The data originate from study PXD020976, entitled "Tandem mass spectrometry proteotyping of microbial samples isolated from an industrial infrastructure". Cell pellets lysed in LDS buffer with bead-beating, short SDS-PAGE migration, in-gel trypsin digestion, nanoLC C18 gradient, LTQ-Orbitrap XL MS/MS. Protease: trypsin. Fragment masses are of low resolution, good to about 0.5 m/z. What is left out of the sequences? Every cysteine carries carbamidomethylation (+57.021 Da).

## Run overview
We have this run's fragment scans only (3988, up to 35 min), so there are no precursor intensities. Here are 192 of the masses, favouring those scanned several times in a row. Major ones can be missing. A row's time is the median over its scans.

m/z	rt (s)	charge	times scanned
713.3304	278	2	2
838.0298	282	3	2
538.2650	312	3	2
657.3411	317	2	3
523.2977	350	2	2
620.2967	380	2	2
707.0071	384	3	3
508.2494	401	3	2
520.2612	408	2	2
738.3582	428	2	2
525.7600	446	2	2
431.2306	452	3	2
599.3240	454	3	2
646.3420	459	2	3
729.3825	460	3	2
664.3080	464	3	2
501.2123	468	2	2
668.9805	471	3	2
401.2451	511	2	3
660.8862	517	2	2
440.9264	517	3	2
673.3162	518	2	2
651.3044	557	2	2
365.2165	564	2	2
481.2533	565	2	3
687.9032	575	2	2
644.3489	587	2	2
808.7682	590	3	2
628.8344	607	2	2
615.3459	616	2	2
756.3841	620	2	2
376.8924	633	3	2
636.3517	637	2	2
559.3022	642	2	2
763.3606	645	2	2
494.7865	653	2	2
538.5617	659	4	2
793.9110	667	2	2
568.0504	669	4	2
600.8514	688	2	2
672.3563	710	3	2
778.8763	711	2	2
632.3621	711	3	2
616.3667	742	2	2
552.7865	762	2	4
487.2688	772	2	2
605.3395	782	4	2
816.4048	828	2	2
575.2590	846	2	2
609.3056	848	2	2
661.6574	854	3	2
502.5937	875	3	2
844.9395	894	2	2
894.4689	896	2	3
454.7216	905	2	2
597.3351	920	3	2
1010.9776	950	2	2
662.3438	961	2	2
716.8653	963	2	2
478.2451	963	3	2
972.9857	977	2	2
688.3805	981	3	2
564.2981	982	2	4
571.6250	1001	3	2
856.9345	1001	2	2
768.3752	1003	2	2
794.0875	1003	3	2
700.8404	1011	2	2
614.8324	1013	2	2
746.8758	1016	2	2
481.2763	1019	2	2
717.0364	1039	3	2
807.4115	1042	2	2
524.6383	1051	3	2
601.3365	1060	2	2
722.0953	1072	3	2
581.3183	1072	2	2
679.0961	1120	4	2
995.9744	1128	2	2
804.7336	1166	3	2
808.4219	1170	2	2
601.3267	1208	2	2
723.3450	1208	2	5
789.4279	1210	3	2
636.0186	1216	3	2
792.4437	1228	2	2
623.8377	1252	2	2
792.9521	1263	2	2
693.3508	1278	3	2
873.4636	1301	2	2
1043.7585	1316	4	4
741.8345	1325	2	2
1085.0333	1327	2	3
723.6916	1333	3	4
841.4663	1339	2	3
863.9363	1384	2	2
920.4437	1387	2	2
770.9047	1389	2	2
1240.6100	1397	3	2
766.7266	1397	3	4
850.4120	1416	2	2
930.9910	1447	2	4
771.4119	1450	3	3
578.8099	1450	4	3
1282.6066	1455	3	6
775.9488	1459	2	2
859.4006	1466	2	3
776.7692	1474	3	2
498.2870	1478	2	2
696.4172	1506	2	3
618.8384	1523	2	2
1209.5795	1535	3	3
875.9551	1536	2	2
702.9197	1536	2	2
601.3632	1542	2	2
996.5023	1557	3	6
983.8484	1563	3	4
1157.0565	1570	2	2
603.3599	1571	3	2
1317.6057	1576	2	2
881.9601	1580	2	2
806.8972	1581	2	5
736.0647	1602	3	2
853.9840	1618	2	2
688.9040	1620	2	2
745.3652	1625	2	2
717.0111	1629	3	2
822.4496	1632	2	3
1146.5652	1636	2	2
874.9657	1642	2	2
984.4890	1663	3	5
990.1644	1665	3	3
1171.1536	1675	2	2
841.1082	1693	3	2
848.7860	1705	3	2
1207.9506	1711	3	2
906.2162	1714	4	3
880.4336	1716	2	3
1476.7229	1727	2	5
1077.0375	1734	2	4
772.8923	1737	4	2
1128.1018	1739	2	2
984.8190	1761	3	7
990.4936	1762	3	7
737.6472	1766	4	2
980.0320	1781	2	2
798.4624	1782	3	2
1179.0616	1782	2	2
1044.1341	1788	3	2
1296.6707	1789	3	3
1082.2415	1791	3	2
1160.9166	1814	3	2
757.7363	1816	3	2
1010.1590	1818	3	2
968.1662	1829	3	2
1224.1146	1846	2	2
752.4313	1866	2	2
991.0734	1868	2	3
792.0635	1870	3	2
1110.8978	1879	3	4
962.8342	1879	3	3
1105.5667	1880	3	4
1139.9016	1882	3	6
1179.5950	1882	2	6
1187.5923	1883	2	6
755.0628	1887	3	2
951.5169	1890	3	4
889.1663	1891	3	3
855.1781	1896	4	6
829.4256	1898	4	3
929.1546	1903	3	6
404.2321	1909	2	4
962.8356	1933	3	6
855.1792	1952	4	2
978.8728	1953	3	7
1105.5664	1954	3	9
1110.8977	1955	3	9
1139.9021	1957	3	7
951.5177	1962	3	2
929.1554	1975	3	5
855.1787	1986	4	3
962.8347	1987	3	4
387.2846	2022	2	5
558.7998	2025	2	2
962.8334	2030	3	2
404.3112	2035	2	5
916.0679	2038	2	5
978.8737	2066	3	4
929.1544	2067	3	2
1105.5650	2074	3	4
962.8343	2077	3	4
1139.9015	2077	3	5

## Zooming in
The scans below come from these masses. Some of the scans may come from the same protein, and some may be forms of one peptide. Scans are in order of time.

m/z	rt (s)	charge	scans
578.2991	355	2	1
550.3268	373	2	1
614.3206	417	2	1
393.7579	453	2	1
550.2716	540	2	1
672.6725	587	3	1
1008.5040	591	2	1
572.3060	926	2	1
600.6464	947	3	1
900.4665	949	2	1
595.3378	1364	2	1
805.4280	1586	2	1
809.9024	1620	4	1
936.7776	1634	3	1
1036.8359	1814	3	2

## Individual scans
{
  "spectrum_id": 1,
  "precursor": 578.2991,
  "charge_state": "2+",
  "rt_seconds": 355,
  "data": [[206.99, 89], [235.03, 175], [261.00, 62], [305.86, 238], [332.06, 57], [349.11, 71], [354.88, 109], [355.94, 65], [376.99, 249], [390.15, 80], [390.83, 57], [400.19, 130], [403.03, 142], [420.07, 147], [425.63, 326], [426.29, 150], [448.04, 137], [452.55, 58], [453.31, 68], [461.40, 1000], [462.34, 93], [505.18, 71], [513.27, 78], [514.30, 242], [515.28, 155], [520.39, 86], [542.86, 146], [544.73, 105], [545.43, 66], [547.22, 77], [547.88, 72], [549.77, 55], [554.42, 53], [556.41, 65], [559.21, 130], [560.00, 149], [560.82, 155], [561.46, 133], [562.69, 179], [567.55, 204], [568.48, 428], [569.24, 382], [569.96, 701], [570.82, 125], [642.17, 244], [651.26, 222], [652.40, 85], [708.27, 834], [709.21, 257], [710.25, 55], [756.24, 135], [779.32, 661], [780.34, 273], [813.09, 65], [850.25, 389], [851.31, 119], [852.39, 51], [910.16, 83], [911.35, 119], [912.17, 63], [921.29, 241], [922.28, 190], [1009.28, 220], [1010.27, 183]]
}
Candidate: AYAAAGHNGPVK [0.99]
From: Molybdopterin-dependent oxidoreductase (GJQ57_00275, A0A7X2HJK6, Ralstonia pickettii)
Fragment ions: a2 206.99; b2 235.03; b3 305.86; a4 349.11; y7^2 354.88; b4 376.99; y8^2 390.15; y4 400.19; a5 420.07; y9^2 425.63; b5 448.04; y10^2 461.40; b6 505.18; y5 514.30; y11^2 542.86; b7 642.17; y6 651.26; y6 13C 652.40; y7 708.27; y7 13C 709.21; b8 756.24; y8 779.32; y8 13C 780.34; b9 813.09; y9 850.25; y9 13C 851.31; b10 910.16; y10 921.29; b11 1009.28

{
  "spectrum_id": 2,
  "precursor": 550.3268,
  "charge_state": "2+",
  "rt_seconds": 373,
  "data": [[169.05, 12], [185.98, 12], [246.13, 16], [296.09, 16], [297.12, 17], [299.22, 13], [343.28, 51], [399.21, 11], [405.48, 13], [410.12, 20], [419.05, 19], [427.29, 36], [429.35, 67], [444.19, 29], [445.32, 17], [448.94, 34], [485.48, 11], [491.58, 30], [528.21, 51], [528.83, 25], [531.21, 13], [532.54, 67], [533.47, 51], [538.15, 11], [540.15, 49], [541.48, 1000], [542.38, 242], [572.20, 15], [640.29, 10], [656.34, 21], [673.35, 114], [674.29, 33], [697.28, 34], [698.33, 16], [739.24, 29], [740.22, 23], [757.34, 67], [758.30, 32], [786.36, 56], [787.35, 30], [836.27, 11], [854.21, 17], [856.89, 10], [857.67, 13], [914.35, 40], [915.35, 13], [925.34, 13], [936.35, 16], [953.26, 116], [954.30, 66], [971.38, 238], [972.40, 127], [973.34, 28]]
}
Candidate: KGQITQTPVK [0.99]
From: peptidylprolyl isomerase (C0Q88_21700, A0A2N4TL49, Ralstonia pickettii)
Fragment ions: y3 343.28; y4 444.19; b5 528.21; precursor-H2O^2 541.48; y6 673.35; y6 13C 674.29; b7-H2O 739.24; b7 757.34; b7 13C 758.30; y7 786.36; y7 13C 787.35; y8 914.35; y8 13C 915.35; b9 953.26; b9 13C 954.30; y9 971.38; y9 13C 972.40

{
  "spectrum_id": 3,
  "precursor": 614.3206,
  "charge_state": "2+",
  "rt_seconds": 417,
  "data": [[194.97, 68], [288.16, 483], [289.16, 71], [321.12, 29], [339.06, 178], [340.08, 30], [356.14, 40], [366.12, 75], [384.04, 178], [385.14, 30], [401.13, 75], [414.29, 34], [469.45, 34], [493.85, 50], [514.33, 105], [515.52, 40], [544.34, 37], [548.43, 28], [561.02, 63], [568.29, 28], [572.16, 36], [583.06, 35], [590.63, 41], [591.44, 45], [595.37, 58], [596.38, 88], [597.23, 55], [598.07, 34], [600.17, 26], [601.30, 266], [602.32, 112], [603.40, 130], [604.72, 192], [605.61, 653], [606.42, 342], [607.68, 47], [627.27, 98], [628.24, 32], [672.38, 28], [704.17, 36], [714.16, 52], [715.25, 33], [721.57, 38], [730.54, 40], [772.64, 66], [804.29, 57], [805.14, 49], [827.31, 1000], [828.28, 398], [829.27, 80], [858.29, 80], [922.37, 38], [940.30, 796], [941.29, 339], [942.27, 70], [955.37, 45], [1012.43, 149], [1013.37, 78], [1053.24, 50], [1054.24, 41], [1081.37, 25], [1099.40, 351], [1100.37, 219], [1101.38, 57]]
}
Candidate: KSGQPESPELR [0.99]
From: peptidylprolyl isomerase (C0Q88_21700, A0A2N4TL49, Ralstonia pickettii)
Fragment ions: y2 288.16; b4-NH3 384.04; b4-NH3 13C 385.14; b4 401.13; y7^2 414.29; y4 514.33; y4 13C 515.52; y5 601.30; y5 13C 602.32; precursor-H2O^2 605.61; b6 627.27; b6 13C 628.24; y7 827.31; y7 13C 828.28; b9-H2O 922.37; b9 940.30; b9 13C 941.29; y8 955.37; y9 1012.43; y9 13C 1013.37; y10-H2O 1081.37; y10 1099.40; y10 13C 1100.37

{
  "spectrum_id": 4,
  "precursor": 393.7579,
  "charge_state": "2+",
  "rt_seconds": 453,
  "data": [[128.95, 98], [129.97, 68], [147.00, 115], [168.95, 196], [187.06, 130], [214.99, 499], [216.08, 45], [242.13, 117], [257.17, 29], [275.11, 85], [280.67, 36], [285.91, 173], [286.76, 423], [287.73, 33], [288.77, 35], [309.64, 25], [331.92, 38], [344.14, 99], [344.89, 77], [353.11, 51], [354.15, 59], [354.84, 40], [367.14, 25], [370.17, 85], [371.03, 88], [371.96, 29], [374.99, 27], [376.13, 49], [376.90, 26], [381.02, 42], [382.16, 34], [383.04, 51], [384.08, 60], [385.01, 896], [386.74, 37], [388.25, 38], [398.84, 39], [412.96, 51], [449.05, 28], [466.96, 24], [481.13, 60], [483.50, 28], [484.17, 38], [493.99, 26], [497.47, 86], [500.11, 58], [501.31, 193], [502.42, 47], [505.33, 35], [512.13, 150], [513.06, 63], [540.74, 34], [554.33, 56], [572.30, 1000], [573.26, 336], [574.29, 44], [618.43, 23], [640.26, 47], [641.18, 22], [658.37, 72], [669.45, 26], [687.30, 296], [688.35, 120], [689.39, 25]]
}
Candidate: VDALIKK [0.99]
From: peptidylprolyl isomerase (C0Q88_21700, A0A2N4TL49, Ralstonia pickettii)
Fragment ions: y1-H2O 128.95; y1 147.00; a2 187.06; b2 214.99; y2 275.11; b3 285.91; y5^2 286.76; y6^2 344.14; y3-H2O 370.17; b4-H2O 381.02; precursor-H2O^2 385.01; y3 388.25; y4 501.31; y4 13C 502.42; b5 512.13; b5 13C 513.06; y5 572.30; y5 13C 573.26; b6 640.26; b6 13C 641.18; y6 687.30; y6 13C 688.35

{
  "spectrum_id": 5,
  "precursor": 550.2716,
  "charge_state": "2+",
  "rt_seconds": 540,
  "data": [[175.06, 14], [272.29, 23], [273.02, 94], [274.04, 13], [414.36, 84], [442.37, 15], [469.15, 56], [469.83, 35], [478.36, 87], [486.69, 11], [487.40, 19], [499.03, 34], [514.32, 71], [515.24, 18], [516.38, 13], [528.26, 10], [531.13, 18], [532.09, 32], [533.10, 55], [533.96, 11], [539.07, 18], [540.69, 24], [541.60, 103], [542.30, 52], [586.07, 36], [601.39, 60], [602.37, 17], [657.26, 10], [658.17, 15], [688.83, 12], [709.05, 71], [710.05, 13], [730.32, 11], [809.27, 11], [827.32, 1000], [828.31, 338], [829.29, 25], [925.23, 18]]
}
Against scan 3, this peptide measures about 128.10 Da lighter. Shared peaks include scan 3's y4, y5, y7 and y7^2. Shifted by that mass: scan 3's b4 to 273.02 (b3 here), b6 to 499.03 (b5 here).
Candidate: SGQPESPELR [0.99]
From: peptidylprolyl isomerase (C0Q88_21700, A0A2N4TL49, Ralstonia pickettii)
Fragment ions: b3 273.02; y7^2 414.36; y8-H2O^2 469.15; y8^2 478.36; b5 499.03; y4 514.32; y4 13C 515.24; b6 586.07; y5 601.39; y5 13C 602.37; y7 827.32; y7 13C 828.31

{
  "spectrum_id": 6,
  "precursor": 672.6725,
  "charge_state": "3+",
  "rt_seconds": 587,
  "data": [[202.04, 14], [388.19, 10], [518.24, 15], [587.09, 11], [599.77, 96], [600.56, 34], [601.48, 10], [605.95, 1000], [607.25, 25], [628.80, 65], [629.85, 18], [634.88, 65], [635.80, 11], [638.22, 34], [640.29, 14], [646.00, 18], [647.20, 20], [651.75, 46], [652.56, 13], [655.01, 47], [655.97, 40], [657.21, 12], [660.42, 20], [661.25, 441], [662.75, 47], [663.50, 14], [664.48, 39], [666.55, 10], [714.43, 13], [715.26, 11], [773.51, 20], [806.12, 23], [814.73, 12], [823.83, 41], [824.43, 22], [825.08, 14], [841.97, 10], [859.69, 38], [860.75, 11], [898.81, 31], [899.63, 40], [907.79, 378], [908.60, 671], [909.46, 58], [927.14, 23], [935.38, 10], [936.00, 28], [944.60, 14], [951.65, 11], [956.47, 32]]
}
Candidate: NSPATEDELHKQYDKIK [0.99]
From: peptidylprolyl isomerase (C0Q88_21700, A0A2N4TL49, Ralstonia pickettii)
Fragment ions: y15-H2O^3 599.77; y15^3 605.95; y16^3 634.88; y12^2 773.51; y13^2 823.83; y14^2 859.69; y15^2 907.79

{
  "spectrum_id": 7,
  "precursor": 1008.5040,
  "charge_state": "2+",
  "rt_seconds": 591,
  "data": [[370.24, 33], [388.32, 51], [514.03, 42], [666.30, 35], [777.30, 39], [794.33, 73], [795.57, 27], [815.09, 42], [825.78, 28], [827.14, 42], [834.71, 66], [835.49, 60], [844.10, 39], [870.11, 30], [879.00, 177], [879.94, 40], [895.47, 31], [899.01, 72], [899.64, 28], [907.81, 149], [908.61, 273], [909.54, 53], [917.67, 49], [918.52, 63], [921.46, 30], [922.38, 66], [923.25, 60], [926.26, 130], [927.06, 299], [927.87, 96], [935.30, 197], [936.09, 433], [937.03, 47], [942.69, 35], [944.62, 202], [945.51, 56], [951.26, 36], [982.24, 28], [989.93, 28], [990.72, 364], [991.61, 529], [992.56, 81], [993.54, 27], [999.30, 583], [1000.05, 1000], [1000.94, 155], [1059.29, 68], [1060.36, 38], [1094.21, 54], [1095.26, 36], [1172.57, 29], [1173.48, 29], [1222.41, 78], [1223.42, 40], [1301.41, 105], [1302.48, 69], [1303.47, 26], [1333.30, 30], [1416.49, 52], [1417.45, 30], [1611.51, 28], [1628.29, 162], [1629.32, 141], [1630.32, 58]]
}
Candidate: NSPATEDELHKQYDKIK [0.99]
From: peptidylprolyl isomerase (C0Q88_21700, A0A2N4TL49, Ralstonia pickettii)
Fragment ions: y5 666.30; y6-NH3 777.30; y6 794.33; b8-NH3 827.14; b8 844.10; b15^2 879.00; y15^2 907.81; y7 922.38; b16-H2O^2 926.26; b16^2 935.30; y16^2 951.26; precursor-H2O^2 999.30; y8 1059.29; y8 13C 1060.36; b10 1094.21; b10 13C 1095.26; y9 1172.57; b11 1222.41; b11 13C 1223.42; y10 1301.41; y10 13C 1302.48; b12-NH3 1333.30; y11 1416.49; y11 13C 1417.45; b14-NH3 1611.51; b14 1628.29; b14 13C 1629.32

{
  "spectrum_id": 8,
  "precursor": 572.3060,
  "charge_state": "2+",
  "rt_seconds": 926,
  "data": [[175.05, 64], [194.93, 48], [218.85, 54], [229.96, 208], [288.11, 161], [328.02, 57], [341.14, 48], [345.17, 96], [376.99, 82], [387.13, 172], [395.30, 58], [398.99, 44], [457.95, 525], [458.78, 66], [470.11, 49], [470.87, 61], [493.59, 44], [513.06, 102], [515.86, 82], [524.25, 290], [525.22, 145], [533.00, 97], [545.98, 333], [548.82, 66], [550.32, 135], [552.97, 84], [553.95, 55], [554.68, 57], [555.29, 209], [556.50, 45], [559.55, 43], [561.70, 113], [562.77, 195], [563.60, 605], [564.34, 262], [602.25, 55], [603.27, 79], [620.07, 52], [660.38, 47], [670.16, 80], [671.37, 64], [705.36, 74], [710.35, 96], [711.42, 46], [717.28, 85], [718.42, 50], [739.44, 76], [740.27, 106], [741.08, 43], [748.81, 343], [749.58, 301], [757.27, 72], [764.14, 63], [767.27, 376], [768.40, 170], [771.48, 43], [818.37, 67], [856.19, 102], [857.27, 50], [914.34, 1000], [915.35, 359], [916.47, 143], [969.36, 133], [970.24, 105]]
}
Candidate: TQFGWHVIR [0.99]
From: peptidylprolyl isomerase (C0Q88_21700, A0A2N4TL49, Ralstonia pickettii)
Fragment ions: y1 175.05; b2 229.96; y2 288.11; b3 376.99; y3 387.13; y7^2 457.95; y4 524.25; precursor-H2O^2 563.60; b5-H2O 602.25; b5-NH3 603.27; b5 620.07; y5 710.35; y5 13C 711.42; b6-NH3 740.27; b6-NH3 13C 741.08; b6 757.27; y6 767.27; y6 13C 768.40; b7 856.19; b7 13C 857.27; y7 914.34; y7 13C 915.35; b8 969.36; b8 13C 970.24

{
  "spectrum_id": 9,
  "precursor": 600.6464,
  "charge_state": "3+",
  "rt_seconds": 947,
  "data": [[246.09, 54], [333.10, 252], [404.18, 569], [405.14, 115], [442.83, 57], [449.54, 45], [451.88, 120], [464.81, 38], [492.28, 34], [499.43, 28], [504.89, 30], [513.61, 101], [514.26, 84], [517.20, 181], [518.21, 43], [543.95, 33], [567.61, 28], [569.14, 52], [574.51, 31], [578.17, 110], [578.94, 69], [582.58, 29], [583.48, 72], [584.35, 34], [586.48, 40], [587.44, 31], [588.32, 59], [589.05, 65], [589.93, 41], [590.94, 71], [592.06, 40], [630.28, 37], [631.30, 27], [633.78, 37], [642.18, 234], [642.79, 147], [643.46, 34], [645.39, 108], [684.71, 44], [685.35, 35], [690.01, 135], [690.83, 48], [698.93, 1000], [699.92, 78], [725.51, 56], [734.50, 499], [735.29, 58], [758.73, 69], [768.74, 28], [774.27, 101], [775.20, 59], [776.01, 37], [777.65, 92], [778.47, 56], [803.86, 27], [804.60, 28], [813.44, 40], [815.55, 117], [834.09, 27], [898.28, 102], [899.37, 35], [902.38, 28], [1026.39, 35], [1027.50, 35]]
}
Candidate: GLLERDDVQEQLASAR [0.99]
From: peptidylprolyl isomerase (C0Q88_21700, A0A2N4TL49, Ralstonia pickettii)
Fragment ions: y2 246.09; y3 333.10; y4 404.18; y4 13C 405.14; y8^2 451.88; b9^2 513.61; y5 517.20; y5 13C 518.21; b10^2 578.17; b11^2 642.18; y6 645.39; b12-H2O^2 690.01; b12^2 698.93; b13^2 734.50; y7 774.27; y7 13C 775.20; b14^2 777.65; b15^2 813.44; y14^2 815.55; b8 898.28; b8 13C 899.37; y8 902.38; b9 1026.39

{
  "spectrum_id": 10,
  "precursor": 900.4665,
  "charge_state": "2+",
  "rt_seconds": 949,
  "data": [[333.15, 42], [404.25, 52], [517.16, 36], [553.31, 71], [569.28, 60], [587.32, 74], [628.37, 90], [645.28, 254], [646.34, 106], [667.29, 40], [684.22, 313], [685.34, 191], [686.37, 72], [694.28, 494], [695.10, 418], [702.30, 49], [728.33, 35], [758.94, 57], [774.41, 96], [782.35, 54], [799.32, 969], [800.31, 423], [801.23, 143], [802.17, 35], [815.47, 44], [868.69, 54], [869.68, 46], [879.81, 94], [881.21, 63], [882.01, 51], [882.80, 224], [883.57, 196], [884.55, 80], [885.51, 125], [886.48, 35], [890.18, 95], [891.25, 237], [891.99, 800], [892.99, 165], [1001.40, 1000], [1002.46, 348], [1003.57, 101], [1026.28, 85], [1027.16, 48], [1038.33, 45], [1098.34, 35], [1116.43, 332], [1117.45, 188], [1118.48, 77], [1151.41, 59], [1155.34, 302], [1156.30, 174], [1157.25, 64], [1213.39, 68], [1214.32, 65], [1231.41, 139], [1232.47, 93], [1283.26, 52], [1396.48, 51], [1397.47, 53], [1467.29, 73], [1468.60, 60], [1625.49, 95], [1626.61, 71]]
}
Same neutral mass as scan 9, in a different charge state and at about the same time. The peaks in common include that scan's b9, y3, y4, y5, y6, y7 and y14^2.
Candidate: GLLERDDVQEQLASAR [0.99]
From: peptidylprolyl isomerase (C0Q88_21700, A0A2N4TL49, Ralstonia pickettii)
Fragment ions: y3 333.15; y4 404.25; y5 517.16; b5 569.28; y6 645.28; y6 13C 646.34; b6-NH3 667.29; b6 684.22; y12^2 694.28; y13^2 758.94; y7 774.41; b7-NH3 782.35; b7 799.32; b7 13C 800.31; y14^2 815.47; precursor-H2O^2 891.25; y9 1001.40; y9 13C 1002.46; b9 1026.28; b9 13C 1027.16; y10-H2O 1098.34; y10 1116.43; y10 13C 1117.45; b10 1155.34; b10 13C 1156.30; y11-H2O 1213.39; y11-H2O 13C 1214.32; y11 1231.41; y11 13C 1232.47; b12 1396.48; b12 13C 1397.47

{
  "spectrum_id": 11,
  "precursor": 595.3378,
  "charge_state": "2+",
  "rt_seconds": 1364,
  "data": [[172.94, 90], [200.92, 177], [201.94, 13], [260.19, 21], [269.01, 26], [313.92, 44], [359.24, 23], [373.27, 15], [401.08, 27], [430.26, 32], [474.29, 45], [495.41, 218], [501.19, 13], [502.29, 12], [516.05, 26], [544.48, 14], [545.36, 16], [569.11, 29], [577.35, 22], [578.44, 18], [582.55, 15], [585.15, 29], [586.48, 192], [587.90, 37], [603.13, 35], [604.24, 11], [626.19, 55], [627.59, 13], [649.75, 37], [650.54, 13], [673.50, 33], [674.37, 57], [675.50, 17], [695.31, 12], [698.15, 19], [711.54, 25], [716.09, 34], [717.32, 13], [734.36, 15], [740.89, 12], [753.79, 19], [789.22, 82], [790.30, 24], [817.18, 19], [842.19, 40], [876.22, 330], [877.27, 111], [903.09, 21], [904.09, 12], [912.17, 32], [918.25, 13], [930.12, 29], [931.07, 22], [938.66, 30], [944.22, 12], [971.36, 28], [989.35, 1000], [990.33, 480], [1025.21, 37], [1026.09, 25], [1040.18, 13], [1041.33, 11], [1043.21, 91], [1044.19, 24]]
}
Candidate: TVLSDAETLLK [0.99]
From: DUF883 domain-containing protein (yqjD, A0ABN9IBI9, Ralstonia pickettii)
Fragment ions: a2 172.94; b2 200.92; b3 313.92; b4 401.08; y9^2 495.41; b5 516.05; b6-H2O 569.11; y5-H2O 585.15; y5 603.13; y5 13C 604.24; b7 716.09; y7 789.22; y7 13C 790.30; b8 817.18; y8 876.22; y8 13C 877.27; b9-H2O 912.17; b9 930.12; b9 13C 931.07; y9-H2O 971.36; y9 989.35; y9 13C 990.33; b10 1043.21; b10 13C 1044.19

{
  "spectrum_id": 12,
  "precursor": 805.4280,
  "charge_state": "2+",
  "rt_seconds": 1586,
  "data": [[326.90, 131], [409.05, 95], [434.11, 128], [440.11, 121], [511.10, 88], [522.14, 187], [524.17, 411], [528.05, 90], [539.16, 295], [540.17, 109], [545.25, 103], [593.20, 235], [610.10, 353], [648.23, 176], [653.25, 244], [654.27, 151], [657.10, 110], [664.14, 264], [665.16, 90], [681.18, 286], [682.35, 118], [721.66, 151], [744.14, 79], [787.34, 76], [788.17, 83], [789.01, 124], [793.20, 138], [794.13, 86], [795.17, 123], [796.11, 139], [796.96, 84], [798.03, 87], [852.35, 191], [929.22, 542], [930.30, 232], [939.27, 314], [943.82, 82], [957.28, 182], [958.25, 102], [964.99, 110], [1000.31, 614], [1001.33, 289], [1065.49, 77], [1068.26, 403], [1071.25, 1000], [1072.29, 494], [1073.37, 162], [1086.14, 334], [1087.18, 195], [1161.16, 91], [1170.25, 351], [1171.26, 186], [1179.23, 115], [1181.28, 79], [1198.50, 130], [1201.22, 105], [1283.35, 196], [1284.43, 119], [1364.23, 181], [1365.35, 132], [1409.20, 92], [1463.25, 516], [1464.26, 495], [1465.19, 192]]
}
Candidate: LNVLVAAEFEDYVK [0.99]
From: peptidylprolyl isomerase (C0Q88_21700, A0A2N4TL49, Ralstonia pickettii)
Fragment ions: b3 326.90; y3 409.05; b4 440.11; a5 511.10; b5-NH3 522.14; y4 524.17; b5 539.16; b5 13C 540.17; b6-NH3 593.20; b6 610.10; y5 or a7 653.25; b7-NH3 664.14; b7-NH3 13C 665.16; b7 681.18; b7 13C 682.35; b8-NH3 793.20; b8-NH3 13C 794.13; precursor-H2O^2 796.11; y7 929.22; y7 13C 930.30; b9-H2O 939.27; b9 957.28; b9 13C 958.25; y8 1000.31; y8 13C 1001.33; b10-H2O 1068.26; y9 1071.25; y9 13C 1072.29; b10 1086.14; b10 13C 1087.18; y10 1170.25; y10 13C 1171.26; b11 1201.22; y11 1283.35; y11 13C 1284.43

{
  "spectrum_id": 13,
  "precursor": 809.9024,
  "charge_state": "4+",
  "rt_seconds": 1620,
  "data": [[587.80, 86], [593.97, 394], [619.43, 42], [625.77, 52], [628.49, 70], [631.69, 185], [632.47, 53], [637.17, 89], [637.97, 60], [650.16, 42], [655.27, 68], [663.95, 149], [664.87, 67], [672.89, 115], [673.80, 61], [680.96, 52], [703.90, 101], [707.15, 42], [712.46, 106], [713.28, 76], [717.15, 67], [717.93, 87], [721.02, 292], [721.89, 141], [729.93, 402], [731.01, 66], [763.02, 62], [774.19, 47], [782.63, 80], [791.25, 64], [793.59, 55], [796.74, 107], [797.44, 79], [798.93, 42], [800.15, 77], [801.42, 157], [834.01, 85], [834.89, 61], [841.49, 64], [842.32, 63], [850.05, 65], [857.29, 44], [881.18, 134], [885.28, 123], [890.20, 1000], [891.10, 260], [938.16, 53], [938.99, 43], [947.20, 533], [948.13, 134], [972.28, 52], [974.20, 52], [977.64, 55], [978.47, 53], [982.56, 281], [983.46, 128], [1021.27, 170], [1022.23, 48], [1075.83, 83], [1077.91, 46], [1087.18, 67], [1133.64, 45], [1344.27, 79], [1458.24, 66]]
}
Candidate: DKGSGANGGDLDWANPGTYVPEFSAALTGLKK [0.90]
From: peptidylprolyl isomerase (C0Q88_21700, A0A2N4TL49, Ralstonia pickettii)
Fragment ions: y17^3 593.97; y12^2 or y18^3 631.69; b13^2 637.17; b14^2 672.89; y7-H2O 712.46; b15^2 729.93; y8 801.42; b18^2 857.29; y17-H2O^2 881.18; y17^2 890.20; y18^2 947.20; y19^2 982.56; y20^2 1075.83

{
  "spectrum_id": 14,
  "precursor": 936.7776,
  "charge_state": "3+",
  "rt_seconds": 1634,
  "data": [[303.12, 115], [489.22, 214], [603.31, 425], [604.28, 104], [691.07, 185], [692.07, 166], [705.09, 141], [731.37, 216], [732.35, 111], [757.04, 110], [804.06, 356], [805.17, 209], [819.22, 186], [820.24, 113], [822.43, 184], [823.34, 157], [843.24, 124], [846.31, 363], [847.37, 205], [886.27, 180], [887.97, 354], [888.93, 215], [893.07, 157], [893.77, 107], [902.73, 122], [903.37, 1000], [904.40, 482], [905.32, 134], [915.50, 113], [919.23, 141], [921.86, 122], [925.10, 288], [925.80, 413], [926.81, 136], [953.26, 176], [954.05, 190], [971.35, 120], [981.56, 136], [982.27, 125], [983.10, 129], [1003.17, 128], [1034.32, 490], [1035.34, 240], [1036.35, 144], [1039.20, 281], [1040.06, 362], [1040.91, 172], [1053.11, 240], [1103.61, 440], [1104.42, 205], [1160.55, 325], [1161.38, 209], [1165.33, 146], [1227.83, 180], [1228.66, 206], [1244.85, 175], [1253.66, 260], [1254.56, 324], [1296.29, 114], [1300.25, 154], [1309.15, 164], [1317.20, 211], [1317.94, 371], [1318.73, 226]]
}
Candidate: IPSYEDVKPQLLEMMMGDQNWQR [0.99]
From: peptidylprolyl isomerase (C0Q88_21700, A0A2N4TL49, Ralstonia pickettii)
Fragment ions: y2 303.12; y3 489.22; y4 603.31; y4 13C 604.28; y5 731.37; y5 13C 732.35; b13^2 757.04; b14^2 822.43; y6 846.31; y6 13C 847.37; b15^2 887.97; y7 903.37; y7 13C 904.40; b17^2 982.27; y16^2 1003.17; y8 1034.32; y8 13C 1035.34; b19^2 1103.61; b20^2 1160.55; b21^2 1253.66; b22^2 1317.94

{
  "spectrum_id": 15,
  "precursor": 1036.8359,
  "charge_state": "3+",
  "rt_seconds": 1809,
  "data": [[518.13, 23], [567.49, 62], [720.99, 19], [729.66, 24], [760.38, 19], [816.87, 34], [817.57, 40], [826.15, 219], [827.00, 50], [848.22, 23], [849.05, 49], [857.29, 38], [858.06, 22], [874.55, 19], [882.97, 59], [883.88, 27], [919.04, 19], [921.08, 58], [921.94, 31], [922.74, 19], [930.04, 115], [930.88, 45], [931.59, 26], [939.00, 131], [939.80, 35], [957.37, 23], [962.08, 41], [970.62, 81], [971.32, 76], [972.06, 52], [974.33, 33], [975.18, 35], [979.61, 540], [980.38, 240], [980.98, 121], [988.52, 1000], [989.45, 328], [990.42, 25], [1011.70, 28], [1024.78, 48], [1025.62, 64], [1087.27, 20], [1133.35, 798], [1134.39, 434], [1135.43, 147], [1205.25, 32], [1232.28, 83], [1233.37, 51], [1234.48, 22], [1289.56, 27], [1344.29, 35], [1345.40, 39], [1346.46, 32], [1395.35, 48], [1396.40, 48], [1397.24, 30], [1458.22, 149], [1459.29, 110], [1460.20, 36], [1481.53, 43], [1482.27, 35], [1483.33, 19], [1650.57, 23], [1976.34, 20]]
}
Against scan 13, this peptide measures about 128.09 Da lighter. Shared peaks include that scan's b15^2 and b18^2. Moved by the same mass, divided by the ion's charge: that scan's y17^2 to 826.15 (y16^2 here), y18^2 to 882.97 (y17^2 here).
Candidate: DKGSGANGGDLDWANPGTYVPEFSAALTGLK [0.90]
From: peptidylprolyl isomerase (C0Q88_21700, A0A2N4TL49, Ralstonia pickettii)
Fragment ions: b15^2 729.66; y16^2 826.15; b18-H2O^2 848.22; b18^2 857.29; y17^2 882.97; b19-NH3^2 or b19-H2O^2 930.04; b19^2 939.00; b11 972.06; b20-H2O^2 or b20-NH3^2 979.61; b20^2 988.52; b12 1087.27; y11 1133.35; y11 13C 1134.39; y12 1232.28; y12 13C 1233.37; b26^2 1289.56; b14 1344.29; b15 1458.22; b15 13C 1459.29; b30^2 1481.53; y16 1650.57

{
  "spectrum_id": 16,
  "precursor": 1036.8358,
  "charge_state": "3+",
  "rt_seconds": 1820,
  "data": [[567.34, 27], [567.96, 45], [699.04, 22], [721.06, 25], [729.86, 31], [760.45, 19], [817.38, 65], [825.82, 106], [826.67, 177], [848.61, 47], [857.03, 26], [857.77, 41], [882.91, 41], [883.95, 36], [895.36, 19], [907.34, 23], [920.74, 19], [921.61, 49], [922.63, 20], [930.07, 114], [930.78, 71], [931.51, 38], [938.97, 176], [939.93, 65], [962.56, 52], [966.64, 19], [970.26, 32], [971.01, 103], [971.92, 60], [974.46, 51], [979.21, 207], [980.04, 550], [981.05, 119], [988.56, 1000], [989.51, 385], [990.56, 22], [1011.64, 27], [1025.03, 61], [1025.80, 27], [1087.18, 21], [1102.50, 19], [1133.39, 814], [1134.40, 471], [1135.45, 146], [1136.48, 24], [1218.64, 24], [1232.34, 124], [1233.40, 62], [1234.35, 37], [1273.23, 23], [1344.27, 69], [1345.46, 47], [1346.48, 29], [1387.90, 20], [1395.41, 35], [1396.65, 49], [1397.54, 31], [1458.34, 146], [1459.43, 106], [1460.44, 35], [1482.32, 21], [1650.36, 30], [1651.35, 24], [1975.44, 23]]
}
Same precursor as scan 15 and at about the same time. Shared peaks include scan 15's b15, b15^2, b19^2, b20^2, y11, y12, y16^2 and y17^2.
Candidate: DKGSGANGGDLDWANPGTYVPEFSAALTGLK [0.90]
From: peptidylprolyl isomerase (C0Q88_21700, A0A2N4TL49, Ralstonia pickettii)
Fragment ions: b15^2 729.86; y16^2 825.82; y17^2 882.91; y9 907.34; b19-H2O^2 or b19-NH3^2 930.07; b19^2 938.97; b20-H2O^2 979.21; b20-NH3^2 980.04; b20^2 988.56; b12 1087.18; y11 1133.39; y11 13C 1134.40; b24^2 1218.64; y12 1232.34; y12 13C 1233.40; b13 1273.23; b14 1344.27; b14 13C 1345.46; b28^2 1396.65; b15 1458.34; b15 13C 1459.43; b20 1975.44

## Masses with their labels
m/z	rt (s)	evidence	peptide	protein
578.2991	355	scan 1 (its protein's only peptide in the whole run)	AYAAAGHNGPVK	Molybdopterin-dependent oxidoreductase (A0A7X2HJK6) (rests on one peptide)
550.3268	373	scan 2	KGQITQTPVK	peptidylprolyl isomerase (A0A2N4TL49)
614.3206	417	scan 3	KSGQPESPELR	peptidylprolyl isomerase (A0A2N4TL49)
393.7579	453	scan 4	VDALIKK	peptidylprolyl isomerase (A0A2N4TL49)
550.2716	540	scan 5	SGQPESPELR	peptidylprolyl isomerase (A0A2N4TL49)
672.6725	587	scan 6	NSPATEDELHKQYDKIK	peptidylprolyl isomerase (A0A2N4TL49)
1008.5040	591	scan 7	NSPATEDELHKQYDKIK	peptidylprolyl isomerase (A0A2N4TL49)
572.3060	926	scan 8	TQFGWHVIR	peptidylprolyl isomerase (A0A2N4TL49)
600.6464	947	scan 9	GLLERDDVQEQLASAR	peptidylprolyl isomerase (A0A2N4TL49)
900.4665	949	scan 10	GLLERDDVQEQLASAR	peptidylprolyl isomerase (A0A2N4TL49)
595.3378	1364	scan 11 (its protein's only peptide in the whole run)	TVLSDAETLLK	yqjD (rests on one peptide)
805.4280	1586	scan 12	LNVLVAAEFEDYVK	peptidylprolyl isomerase (A0A2N4TL49)
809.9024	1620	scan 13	DKGSGANGGDLDWANPGTYVPEFSAALTGLKK	peptidylprolyl isomerase (A0A2N4TL49)
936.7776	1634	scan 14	IPSYEDVKPQLLEMMMGDQNWQR	peptidylprolyl isomerase (A0A2N4TL49)
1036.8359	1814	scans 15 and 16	DKGSGANGGDLDWANPGTYVPEFSAALTGLK	peptidylprolyl isomerase (A0A2N4TL49)

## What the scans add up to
- Scans 2, 3, 4, 5, 6, 7, 8, 9, 10, 12, 13, 14, 15 and 16: 11 peptides of peptidylprolyl isomerase (C0Q88_21700, A0A2N4TL49, Ralstonia pickettii). These scans cover residues 40-56, 77-123, 168-217 and 226-248 of its 265 residues.